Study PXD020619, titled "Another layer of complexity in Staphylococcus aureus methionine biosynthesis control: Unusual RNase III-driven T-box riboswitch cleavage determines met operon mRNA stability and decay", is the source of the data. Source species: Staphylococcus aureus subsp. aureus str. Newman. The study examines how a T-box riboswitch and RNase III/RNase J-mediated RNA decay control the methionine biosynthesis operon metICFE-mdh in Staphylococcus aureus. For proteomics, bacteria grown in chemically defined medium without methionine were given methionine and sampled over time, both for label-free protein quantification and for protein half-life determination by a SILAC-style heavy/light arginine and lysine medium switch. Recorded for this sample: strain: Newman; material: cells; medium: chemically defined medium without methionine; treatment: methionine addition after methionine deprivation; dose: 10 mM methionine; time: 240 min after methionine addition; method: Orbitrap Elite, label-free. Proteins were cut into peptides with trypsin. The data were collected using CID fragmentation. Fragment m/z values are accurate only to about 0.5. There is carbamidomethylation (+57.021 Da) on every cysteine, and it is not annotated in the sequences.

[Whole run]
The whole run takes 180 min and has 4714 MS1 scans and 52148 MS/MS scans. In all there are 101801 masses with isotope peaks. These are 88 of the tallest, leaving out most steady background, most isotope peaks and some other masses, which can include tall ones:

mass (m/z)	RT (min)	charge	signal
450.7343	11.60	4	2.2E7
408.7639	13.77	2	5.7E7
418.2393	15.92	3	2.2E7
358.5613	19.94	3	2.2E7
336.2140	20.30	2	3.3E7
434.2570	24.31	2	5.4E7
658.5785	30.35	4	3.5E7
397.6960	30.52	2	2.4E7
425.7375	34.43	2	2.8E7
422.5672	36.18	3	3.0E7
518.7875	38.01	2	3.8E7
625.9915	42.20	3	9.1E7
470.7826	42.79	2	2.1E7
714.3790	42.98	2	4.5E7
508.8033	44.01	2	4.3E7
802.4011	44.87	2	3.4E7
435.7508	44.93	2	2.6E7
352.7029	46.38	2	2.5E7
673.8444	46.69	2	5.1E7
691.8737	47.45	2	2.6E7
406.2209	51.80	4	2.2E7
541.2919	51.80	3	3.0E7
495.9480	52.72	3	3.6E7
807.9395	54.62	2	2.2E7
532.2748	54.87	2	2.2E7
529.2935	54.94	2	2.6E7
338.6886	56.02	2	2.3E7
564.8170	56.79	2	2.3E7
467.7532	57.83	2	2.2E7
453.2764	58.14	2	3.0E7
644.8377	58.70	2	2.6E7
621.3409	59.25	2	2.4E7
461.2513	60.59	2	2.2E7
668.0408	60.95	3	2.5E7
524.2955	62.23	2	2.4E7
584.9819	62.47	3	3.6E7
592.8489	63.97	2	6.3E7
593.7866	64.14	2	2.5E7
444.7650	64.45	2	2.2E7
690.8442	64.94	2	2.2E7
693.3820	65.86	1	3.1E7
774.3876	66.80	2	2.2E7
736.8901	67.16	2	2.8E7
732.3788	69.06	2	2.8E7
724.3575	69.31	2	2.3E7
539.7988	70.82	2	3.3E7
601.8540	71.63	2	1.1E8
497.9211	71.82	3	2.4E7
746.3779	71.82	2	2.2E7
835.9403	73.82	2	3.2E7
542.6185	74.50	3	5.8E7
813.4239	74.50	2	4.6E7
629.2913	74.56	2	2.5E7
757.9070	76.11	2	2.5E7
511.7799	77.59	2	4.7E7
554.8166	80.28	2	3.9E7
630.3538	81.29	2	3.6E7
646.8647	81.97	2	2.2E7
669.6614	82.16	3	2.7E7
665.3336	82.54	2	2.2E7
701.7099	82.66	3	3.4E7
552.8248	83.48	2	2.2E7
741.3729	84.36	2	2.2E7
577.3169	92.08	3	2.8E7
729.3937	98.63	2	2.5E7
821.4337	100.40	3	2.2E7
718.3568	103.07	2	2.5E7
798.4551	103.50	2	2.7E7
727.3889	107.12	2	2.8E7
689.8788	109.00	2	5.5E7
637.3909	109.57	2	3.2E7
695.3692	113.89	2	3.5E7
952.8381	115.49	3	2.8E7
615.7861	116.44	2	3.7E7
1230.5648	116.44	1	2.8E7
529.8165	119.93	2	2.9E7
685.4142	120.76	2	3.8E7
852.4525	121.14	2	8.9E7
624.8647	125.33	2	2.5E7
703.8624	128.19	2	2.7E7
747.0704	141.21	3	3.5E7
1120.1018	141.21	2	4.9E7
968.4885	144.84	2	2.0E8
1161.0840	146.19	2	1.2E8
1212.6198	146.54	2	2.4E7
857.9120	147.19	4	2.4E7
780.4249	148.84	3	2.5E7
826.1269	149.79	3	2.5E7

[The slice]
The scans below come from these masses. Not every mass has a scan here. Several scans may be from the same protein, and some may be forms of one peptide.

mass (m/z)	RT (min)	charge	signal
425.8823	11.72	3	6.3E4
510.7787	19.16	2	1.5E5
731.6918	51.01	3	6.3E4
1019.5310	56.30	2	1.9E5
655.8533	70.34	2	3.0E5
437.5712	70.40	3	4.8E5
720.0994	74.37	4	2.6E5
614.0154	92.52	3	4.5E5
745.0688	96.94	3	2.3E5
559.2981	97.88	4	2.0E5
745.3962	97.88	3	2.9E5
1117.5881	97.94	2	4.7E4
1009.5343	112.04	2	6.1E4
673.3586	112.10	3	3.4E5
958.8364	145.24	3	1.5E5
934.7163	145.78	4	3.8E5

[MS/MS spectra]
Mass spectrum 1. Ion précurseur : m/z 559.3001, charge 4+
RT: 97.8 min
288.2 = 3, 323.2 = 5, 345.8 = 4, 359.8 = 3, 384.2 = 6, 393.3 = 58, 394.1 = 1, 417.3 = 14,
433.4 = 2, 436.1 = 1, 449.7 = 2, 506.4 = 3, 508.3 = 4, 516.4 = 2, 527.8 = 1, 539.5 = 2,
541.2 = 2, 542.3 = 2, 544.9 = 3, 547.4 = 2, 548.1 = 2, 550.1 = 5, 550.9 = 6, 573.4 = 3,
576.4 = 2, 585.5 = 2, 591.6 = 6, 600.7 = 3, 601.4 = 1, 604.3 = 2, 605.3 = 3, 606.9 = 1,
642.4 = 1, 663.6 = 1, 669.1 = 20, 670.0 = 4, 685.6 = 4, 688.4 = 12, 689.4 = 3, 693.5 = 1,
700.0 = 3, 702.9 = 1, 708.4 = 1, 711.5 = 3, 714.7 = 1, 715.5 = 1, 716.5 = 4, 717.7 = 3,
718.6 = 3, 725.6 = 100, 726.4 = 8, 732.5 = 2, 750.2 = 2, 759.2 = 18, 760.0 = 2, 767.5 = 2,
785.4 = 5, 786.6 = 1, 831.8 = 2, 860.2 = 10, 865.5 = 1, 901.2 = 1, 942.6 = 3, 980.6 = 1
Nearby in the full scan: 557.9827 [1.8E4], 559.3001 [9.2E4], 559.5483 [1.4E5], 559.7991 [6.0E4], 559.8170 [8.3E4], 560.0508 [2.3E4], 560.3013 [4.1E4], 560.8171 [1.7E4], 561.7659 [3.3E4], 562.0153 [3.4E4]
Peak identities: {"y2 +LR": 288.2, "y3 +E": 417.3, "y4 +V": 516.4, "y5 +G": 573.4, "y6 +N(deam)": 688.4, "y7 +P": 785.4, "y7++": 393.3, "y12++": 685.6, "y13++ +F": 759.2, "b4": 508.3, "b5 +P": 605.3, "b6++ +L": 359.8, "b11++": 669.1, "b12++ +L": 725.6, "b15++ +PN(deam)G": 860.2, "y6 isotope": 689.4, "y7 isotope": 786.6}
Match: SKYEPLFDKVELPN(deam)GVELR - near certain
Protein: NADH-dependent flavin oxidoreductase (NWMN_0826, A0A0H3KBS1)

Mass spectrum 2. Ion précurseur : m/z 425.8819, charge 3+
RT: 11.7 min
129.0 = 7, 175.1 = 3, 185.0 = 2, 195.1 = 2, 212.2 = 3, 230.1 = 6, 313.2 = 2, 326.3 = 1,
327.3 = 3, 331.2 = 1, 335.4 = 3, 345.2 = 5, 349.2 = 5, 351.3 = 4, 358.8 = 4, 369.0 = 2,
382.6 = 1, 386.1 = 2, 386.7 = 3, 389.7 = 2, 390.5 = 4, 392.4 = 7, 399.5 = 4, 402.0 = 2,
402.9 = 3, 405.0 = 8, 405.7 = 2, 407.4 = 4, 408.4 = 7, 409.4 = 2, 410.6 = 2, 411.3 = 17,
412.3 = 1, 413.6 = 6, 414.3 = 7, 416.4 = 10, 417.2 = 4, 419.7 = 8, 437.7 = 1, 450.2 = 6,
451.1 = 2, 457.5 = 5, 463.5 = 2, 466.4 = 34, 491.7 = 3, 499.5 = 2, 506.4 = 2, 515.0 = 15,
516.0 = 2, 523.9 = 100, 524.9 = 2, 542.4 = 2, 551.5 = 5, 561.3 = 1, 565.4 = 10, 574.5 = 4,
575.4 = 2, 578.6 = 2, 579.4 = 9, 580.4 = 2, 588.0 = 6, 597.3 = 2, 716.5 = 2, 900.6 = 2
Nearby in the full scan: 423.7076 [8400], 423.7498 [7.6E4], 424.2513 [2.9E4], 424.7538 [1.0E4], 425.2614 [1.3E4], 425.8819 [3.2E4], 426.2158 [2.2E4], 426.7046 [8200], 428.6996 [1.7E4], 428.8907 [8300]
Peak identities: {"y3 +GFK": 351.3, "y4 +V": 450.2, "y5 +E": 579.4, "y6 +H": 716.5, "y6++": 358.8, "y9++ +GGT": 466.4, "y10++ +D": 523.9, "y11++ +K": 588.0, "b3 +TKD": 345.2, "b7++": 349.2, "b10++ +EVG": 491.7, "b11++ +F": 565.4, "y10-H2O++": 515.0, "b2-H2O": 212.2, "b3-H2O": 327.3, "y4 isotope": 451.1, "y5 isotope": 580.4}
Match: TKDGGTHEVGFK - near certain
Protein: DNA topoisomerase 4 subunit B (parE, P0C1S7)

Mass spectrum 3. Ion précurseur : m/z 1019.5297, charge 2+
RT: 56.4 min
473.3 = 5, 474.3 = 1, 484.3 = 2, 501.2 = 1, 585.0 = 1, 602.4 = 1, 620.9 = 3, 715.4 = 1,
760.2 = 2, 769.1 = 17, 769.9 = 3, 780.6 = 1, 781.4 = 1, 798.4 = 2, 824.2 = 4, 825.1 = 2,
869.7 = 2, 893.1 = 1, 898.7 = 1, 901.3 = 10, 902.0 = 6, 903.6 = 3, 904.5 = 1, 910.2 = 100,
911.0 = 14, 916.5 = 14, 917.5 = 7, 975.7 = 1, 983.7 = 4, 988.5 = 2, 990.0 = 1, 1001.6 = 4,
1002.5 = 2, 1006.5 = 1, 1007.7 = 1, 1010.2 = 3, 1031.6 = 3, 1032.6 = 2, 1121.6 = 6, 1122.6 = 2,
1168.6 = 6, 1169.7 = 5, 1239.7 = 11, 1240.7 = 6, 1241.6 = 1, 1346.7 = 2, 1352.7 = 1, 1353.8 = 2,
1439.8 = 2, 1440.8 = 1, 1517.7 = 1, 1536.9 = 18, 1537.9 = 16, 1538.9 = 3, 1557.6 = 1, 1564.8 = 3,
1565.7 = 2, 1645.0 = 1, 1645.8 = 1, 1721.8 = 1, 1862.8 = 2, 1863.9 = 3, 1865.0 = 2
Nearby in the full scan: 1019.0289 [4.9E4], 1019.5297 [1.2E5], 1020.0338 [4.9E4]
Peak identities: {"y5": 602.4, "y8 +SNI": 916.5, "y9 +D": 1031.6, "y10 +H": 1168.6, "y11 +A": 1239.7, "y14 +PSI": 1536.9, "y14++": 769.1, "y17++ +PGQ": 910.2, "y18++ +F": 983.7, "b10": 1006.5, "b11 +D": 1121.6, "b15": 1564.8, "y14-H2O++": 760.2, "y15-H2O++": 824.2, "y17-H2O++": 901.3, "precursor-H2O++": 1010.2, "y8 isotope": 917.5, "y9 isotope": 1032.6, "b11 isotope": 1122.6, "y10 isotope": 1169.7, "y11 isotope": 1240.7, "y14 isotope": 1537.9, "b15 isotope": 1565.7}
Match: AFPGQPSIAHDSNIEGLKR isolated at M+1 - very likely
Protein: NADH-dependent flavin oxidoreductase (NWMN_0826, A0A0H3KBS1)

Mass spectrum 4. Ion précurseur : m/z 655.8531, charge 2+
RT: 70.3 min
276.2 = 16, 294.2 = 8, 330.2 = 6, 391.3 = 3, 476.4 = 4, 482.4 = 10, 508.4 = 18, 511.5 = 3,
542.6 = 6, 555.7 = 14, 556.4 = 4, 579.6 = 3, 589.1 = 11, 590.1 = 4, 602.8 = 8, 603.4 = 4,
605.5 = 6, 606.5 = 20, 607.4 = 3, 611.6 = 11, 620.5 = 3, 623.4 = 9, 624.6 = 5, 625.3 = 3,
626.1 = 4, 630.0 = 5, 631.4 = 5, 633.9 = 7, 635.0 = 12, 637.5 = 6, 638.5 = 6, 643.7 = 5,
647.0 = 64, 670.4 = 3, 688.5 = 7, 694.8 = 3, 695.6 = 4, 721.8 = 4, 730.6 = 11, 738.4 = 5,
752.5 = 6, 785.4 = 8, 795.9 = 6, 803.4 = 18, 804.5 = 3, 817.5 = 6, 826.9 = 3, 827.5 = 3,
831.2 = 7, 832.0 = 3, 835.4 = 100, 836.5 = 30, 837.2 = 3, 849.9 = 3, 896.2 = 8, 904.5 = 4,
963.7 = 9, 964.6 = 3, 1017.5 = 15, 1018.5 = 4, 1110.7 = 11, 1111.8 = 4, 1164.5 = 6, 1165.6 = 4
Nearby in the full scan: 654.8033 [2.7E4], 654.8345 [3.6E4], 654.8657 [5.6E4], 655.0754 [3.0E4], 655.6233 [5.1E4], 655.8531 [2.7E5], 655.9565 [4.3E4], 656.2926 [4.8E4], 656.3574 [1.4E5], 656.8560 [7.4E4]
Peak identities: {"y2 +FK": 294.2, "y4 +TI": 508.4, "y5 +D": 623.4, "y6 +D": 738.4, "y7 +P": 835.4, "y8 +K": 963.7, "y8++": 482.4, "y9 +F": 1110.7, "y9++": 555.7, "y10++ +T": 606.5, "b4": 476.4, "b6 +PD": 688.5, "b7 +D": 803.4, "b8 +T": 904.5, "b9 +I": 1017.5, "y2-H2O": 276.2, "y5-H2O": 605.5, "y7-H2O": 817.5, "b3-H2O": 330.2, "b5-NH3": 556.4, "b6-H2O": 670.4, "b7-H2O": 785.4, "precursor-H2O++": 647.0, "b7 isotope": 804.5, "y7 isotope": 836.5, "y8 isotope": 964.6, "b9 isotope": 1018.5, "y9 isotope": 1111.8}
Match: VTFKPDDTIFK - near certain
Protein: DNA topoisomerase 4 subunit B (parE, P0C1S7)

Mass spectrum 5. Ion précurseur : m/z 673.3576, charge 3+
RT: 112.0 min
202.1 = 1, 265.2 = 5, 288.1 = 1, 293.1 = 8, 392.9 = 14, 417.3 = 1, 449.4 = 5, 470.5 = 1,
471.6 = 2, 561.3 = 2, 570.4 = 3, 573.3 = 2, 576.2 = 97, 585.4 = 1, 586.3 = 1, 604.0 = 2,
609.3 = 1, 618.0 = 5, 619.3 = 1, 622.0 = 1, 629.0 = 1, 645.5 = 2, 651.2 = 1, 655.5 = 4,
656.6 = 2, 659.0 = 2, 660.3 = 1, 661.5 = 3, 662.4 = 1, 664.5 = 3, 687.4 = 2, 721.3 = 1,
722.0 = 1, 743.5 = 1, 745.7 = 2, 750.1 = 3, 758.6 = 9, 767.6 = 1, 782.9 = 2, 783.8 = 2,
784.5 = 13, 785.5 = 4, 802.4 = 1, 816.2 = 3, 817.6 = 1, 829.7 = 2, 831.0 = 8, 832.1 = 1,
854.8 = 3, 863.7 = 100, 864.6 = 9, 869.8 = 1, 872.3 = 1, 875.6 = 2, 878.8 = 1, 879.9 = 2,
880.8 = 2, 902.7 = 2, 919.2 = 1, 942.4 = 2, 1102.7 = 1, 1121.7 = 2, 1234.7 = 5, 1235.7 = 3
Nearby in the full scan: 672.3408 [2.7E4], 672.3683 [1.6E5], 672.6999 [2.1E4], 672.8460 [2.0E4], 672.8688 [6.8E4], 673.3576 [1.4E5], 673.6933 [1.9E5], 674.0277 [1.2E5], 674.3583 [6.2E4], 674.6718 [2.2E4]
Against scan 1, this peptide measures about 216.12 Da lighter. Shared peaks include scan 1's y5 and y7++. Moved by the same mass, divided by the ion's charge: scan 1's b12++ to 618.0 (b10++ here).
Peak identities: {"y5": 573.3, "y7 +PN": 784.5, "y7++": 392.9, "y8++ +L": 449.4, "y13++": 758.6, "y15++ +PL": 863.7, "y15+++": 576.2, "b2 +YE": 293.1, "b10": 1234.7, "b10++": 618.0, "a2": 265.2, "y7 isotope": 785.5}
Match: YEPLFDKVELPNGVELR - near certain
Protein: NADH-dependent flavin oxidoreductase (NWMN_0826, A0A0H3KBS1)

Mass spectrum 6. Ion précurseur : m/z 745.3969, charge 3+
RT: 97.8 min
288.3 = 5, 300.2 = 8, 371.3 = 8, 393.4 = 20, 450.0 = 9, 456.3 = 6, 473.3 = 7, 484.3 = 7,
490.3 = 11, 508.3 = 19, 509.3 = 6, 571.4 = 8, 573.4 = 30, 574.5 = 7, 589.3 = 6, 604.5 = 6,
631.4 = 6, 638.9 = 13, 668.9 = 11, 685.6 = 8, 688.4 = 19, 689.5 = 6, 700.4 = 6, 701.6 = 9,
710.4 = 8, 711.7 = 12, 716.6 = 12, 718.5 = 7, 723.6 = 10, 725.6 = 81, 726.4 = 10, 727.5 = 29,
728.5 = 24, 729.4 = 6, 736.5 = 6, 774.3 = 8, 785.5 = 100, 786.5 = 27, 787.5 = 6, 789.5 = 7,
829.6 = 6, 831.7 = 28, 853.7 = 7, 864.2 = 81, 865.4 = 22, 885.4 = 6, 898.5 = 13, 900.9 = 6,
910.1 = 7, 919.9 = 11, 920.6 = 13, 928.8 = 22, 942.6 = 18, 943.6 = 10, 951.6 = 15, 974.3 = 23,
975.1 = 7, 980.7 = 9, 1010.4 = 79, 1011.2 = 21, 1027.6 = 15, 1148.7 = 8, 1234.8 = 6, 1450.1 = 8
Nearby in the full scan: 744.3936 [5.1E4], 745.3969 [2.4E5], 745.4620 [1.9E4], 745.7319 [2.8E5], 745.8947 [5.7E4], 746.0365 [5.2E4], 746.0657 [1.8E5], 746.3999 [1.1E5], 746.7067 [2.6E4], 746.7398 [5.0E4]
The same neutral mass as scan 1, at another charge and at about the same time. Recurring here: that scan's b11++, b12++, y2, y5, y6, y7, y7++ and y12++.
Peak identities: {"y2 +LR": 288.3, "y5 +GVE": 573.4, "y6 +N(deam)": 688.4, "y7 +P": 785.5, "y7++": 393.4, "y8 +L": 898.5, "y8++": 450.0, "y9 +E": 1027.6, "y12++ +DKV": 685.6, "y15++ +PLF": 864.2, "y16++ +E": 928.8, "y17++ +Y": 1010.4, "b4": 508.3, "b6 +PL": 718.5, "b10++": 604.5, "b11++ +E": 668.9, "b12++ +L": 725.6, "b13++ +P": 774.3, "b14++ +N(deam)": 831.7, "b17++ +GVE": 974.3, "b4-H2O": 490.3, "b6-H2O": 700.4, "b12-H2O++ or y18+++": 716.6, "b4 isotope": 509.3, "y5 isotope": 574.5, "y6 isotope": 689.5, "y7 isotope": 786.5}
Match: SKYEPLFDKVELPN(deam)GVELR - near certain
Protein: NADH-dependent flavin oxidoreductase (NWMN_0826, A0A0H3KBS1)

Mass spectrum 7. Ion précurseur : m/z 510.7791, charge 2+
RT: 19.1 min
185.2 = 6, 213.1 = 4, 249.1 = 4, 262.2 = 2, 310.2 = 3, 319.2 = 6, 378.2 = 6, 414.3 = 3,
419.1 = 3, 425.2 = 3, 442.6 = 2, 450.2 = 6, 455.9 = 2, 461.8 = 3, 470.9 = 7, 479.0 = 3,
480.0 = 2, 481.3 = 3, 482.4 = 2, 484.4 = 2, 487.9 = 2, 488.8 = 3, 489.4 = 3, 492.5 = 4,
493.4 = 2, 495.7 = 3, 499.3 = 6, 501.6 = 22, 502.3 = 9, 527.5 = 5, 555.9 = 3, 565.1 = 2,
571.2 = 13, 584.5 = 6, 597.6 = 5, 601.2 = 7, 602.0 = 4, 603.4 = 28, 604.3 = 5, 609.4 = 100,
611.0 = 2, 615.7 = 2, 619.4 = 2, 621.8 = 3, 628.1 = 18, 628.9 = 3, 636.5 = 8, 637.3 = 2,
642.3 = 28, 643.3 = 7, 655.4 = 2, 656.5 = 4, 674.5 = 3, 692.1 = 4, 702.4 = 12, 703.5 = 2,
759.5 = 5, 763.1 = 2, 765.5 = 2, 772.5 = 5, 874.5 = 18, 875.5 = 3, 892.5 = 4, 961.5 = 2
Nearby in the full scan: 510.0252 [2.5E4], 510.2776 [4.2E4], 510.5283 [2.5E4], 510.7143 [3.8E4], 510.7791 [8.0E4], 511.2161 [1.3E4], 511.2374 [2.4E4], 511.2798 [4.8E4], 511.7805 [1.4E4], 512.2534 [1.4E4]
Peak identities: {"y2 +DK": 262.2, "y3 +G": 319.2, "y4 +M": 450.2, "b5": 571.2, "b6 +M": 702.4, "b7 +G": 759.5, "b8 +D": 874.5, "precursor-H2O++": 501.6, "b6 isotope": 703.5, "b8 isotope": 875.5}
Match: RVTTLMGDK - near certain
Protein: DNA topoisomerase 4 subunit B (parE, P0C1S7)

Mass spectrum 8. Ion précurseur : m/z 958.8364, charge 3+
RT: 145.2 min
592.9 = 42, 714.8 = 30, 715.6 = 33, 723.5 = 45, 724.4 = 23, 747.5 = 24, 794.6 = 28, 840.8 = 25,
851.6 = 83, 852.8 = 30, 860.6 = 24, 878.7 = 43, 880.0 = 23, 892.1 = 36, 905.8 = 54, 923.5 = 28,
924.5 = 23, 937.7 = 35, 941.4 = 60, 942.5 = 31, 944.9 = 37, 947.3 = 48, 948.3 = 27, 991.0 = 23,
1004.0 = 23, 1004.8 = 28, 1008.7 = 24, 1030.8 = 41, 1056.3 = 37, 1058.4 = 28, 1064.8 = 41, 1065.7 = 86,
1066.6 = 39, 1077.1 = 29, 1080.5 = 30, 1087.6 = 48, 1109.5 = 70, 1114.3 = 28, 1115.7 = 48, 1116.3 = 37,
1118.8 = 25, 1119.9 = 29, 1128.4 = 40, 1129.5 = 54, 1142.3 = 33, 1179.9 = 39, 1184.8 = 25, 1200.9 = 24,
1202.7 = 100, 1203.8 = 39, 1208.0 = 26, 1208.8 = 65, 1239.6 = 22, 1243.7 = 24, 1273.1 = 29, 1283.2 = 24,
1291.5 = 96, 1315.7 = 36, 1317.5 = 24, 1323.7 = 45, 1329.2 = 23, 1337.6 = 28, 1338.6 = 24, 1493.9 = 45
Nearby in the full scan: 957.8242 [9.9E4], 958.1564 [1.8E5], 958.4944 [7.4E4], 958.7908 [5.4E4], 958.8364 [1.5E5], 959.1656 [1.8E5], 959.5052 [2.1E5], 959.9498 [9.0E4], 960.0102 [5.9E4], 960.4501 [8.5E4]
Peak identities: {"y7": 723.5, "y8 +A": 794.6, "y9 +G": 851.6, "y11 +TI": 1065.7, "y12 +H": 1202.7, "y13 +I": 1315.7, "y14++ +I": 714.8, "y21++": 1129.5, "b7": 860.6, "b9 +EE": 1118.8, "b15++": 905.8, "b19++": 1077.1, "b24++": 1291.5, "y7 isotope": 724.4, "y11 isotope": 1066.6, "y12 isotope": 1203.8}
Match: LEDIFKNEEINTIIHTIGAGVGTDFK - very likely
Protein: DNA topoisomerase 4 subunit B (parE, P0C1S7)

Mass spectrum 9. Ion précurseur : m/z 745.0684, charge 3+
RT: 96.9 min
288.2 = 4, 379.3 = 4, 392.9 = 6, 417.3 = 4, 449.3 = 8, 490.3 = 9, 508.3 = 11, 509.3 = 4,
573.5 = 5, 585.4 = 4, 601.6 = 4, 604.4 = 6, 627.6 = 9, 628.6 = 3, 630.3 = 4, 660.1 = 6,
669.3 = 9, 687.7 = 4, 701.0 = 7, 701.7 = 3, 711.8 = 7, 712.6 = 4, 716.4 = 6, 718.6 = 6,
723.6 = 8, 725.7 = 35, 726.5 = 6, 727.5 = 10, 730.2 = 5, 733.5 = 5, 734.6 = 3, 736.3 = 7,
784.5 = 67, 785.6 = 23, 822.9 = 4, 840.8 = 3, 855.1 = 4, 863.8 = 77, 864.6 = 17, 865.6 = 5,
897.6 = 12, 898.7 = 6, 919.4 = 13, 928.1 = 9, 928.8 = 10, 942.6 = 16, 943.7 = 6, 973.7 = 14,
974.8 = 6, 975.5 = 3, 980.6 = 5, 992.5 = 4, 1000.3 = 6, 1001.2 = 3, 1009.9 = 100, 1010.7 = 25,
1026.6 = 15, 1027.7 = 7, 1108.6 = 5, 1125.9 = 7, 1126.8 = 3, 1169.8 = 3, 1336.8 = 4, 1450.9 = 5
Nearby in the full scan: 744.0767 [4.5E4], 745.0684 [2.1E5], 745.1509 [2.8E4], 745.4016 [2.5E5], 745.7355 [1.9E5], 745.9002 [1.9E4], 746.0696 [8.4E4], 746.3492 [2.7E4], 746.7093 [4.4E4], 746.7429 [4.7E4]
Against scan 6, the neutral mass is about 0.99 Da lighter. The peaks in common include scan 6's b6, b10++, b12++, y2, y5, y7++, y15++ and y17++.
Peak identities: {"y2 +LR": 288.2, "y3 +E": 417.3, "y5 +GV": 573.5, "y7 +PN": 784.5, "y7++": 392.9, "y8 +L": 897.6, "y8++": 449.3, "y9 +E": 1026.6, "y11++ +KV": 627.6, "y15++": 863.8, "y16++ +E": 928.1, "y17++ +Y": 1009.9, "b3 +SKY": 379.3, "b4 +E": 508.3, "b6 +PL": 718.6, "b8 +FD": 980.6, "b9 +K": 1108.6, "b10++ +V": 604.4, "b11 +E": 1336.8, "b12++ +L": 725.7, "b17++": 973.7, "b4-H2O": 490.3, "b11++ or y6-H2O": 669.3, "y16-H2O++ or y16-NH3++": 919.4, "b4 isotope": 509.3, "y7 isotope": 785.6, "y8 isotope": 898.7, "y9 isotope": 1027.7}
Match: SKYEPLFDKVELPNGVELR - near certain
Protein: NADH-dependent flavin oxidoreductase (NWMN_0826, A0A0H3KBS1)

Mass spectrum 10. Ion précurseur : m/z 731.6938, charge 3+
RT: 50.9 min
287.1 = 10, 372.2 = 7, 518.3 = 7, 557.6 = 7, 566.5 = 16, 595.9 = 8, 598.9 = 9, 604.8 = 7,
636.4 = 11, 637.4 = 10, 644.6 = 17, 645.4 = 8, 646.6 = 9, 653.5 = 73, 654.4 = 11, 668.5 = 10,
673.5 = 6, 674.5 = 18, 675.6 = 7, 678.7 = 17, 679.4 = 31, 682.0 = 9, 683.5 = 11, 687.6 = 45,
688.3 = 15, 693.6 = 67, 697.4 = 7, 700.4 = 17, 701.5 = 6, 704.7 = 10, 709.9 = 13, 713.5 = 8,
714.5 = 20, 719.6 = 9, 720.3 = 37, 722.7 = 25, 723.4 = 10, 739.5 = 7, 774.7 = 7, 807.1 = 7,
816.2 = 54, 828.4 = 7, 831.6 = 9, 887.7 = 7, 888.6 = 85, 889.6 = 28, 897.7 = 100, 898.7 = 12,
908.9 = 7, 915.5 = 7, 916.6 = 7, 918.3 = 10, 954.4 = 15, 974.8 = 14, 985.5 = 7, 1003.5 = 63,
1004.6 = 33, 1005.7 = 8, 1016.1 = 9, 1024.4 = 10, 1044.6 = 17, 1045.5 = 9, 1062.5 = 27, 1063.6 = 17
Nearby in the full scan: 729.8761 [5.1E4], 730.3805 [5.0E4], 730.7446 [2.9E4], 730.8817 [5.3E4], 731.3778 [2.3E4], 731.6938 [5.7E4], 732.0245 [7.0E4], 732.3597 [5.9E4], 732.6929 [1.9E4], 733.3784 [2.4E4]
Peak identities: {"y7": 687.6, "y9 +GS": 831.6, "y10 +G": 888.6, "y11 +N(deam)": 1003.5, "y12++ +K": 566.5, "y14++ +SF": 683.5, "y16++ +HQ": 816.2, "y17++ +Y": 897.7, "y17+++": 598.9, "y18++ +I": 954.4, "y18+++": 636.4, "y20+++ +GN": 693.6, "b3 +DGN": 287.1, "b6 +IYH": 700.4, "b7 +Q": 828.4, "b8 +S": 915.5, "b9 +F": 1062.5, "b10++ +K": 595.9, "b11++ +N(deam)": 653.5, "b12++ +G": 682.0, "b19++": 974.8, "y11-H2O": 985.5, "y16-H2O++": 807.1, "b9-H2O": 1044.6, "y14-H2O++ or y19+++": 674.5, "b6 isotope": 701.5, "y11 isotope": 1004.6, "b9-H2O isotope": 1045.5, "b9 isotope": 1063.6}
Match: DGNIYHQSFKN(deam)GGSPSSGLVK - near certain
Protein: DNA topoisomerase 4 subunit B (parE, P0C1S7)

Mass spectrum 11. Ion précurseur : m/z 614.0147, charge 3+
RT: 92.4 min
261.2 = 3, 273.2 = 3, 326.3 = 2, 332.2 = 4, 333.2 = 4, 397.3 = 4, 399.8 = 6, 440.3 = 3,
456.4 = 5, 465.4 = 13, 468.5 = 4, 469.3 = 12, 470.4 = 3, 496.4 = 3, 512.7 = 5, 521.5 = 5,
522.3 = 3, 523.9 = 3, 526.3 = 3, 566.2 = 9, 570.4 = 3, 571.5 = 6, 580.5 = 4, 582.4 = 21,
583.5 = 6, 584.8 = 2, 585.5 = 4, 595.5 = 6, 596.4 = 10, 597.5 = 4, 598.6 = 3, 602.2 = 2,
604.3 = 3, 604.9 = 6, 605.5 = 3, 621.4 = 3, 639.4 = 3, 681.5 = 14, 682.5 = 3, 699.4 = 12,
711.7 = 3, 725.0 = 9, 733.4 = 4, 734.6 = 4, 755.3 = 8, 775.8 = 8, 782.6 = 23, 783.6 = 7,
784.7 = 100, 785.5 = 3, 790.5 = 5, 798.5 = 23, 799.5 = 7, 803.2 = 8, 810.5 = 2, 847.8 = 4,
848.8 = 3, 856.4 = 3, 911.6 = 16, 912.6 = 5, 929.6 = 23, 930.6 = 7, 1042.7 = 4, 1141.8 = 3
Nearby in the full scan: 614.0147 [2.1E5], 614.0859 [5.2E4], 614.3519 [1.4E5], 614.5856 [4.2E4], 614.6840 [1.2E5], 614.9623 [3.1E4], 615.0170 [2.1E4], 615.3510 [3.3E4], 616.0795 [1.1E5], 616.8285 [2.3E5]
Peak identities: {"y3 +GGK": 261.2, "y4 +A": 332.2, "y5 +H": 469.3, "y6 +L": 582.4, "y7 +V": 681.5, "y8 +T": 782.6, "y9 +F": 929.6, "y9++": 465.4, "y10 +I": 1042.7, "y11 +V": 1141.8, "y15++": 784.7, "y16+++ +K": 566.2, "b3 +SGK": 273.2, "b6 +PTV": 570.4, "b7 +E": 699.4, "b8 +V": 798.5, "b8++": 399.8, "b9 +I": 911.6, "b11++ +FT": 580.5, "b14++ +VLH": 755.3, "b15++ +A": 790.5, "y5 isotope": 470.4, "y6 isotope": 583.5, "y7 isotope": 682.5, "y8 isotope": 783.6, "b8 isotope": 799.5, "b9 isotope": 912.6, "y9 isotope": 930.6}
Match: SGKPTVEVIFTVLHAGGK - near certain
Protein: DNA topoisomerase 4 subunit B (parE, P0C1S7)

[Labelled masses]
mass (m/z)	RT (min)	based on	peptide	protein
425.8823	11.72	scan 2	TKDGGTHEVGFK	parE
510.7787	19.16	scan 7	RVTTLMGDK	parE
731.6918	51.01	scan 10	DGNIYHQSFKN(deam)GGSPSSGLVK	parE
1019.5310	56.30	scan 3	AFPGQPSIAHDSNIEGLKR isolated at M+1	NADH-dependent flavin oxidoreductase (A0A0H3KBS1)
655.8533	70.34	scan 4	VTFKPDDTIFK	parE
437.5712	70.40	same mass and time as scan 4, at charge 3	VTFKPDDTIFK	parE
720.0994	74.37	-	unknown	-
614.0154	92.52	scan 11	SGKPTVEVIFTVLHAGGK	parE
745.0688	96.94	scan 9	SKYEPLFDKVELPNGVELR	NADH-dependent flavin oxidoreductase (A0A0H3KBS1)
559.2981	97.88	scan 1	SKYEPLFDKVELPN(deam)GVELR	NADH-dependent flavin oxidoreductase (A0A0H3KBS1)
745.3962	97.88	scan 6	SKYEPLFDKVELPN(deam)GVELR	NADH-dependent flavin oxidoreductase (A0A0H3KBS1)
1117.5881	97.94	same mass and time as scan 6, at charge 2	SKYEPLFDKVELPN(deam)GVELR	NADH-dependent flavin oxidoreductase (A0A0H3KBS1)
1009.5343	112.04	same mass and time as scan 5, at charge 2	YEPLFDKVELPNGVELR	NADH-dependent flavin oxidoreductase (A0A0H3KBS1)
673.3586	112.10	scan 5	YEPLFDKVELPNGVELR	NADH-dependent flavin oxidoreductase (A0A0H3KBS1)
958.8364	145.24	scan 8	LEDIFKNEEINTIIHTIGAGVGTDFK	parE
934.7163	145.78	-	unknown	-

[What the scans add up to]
- Scans 1, 3, 5, 6 and 9: 3 peptides of NADH-dependent flavin oxidoreductase (NWMN_0826, A0A0H3KBS1). These scans cover residues 3-21 and 71-89 of its 375 residues.
- Scans 2, 4, 7, 8, 10 and 11: 6 peptides of DNA topoisomerase 4 subunit B (parE, P0C1S7). These scans cover residues 86-103, 137-157, 168-178, 277-288, 464-489 and 614-622 of its 663 residues.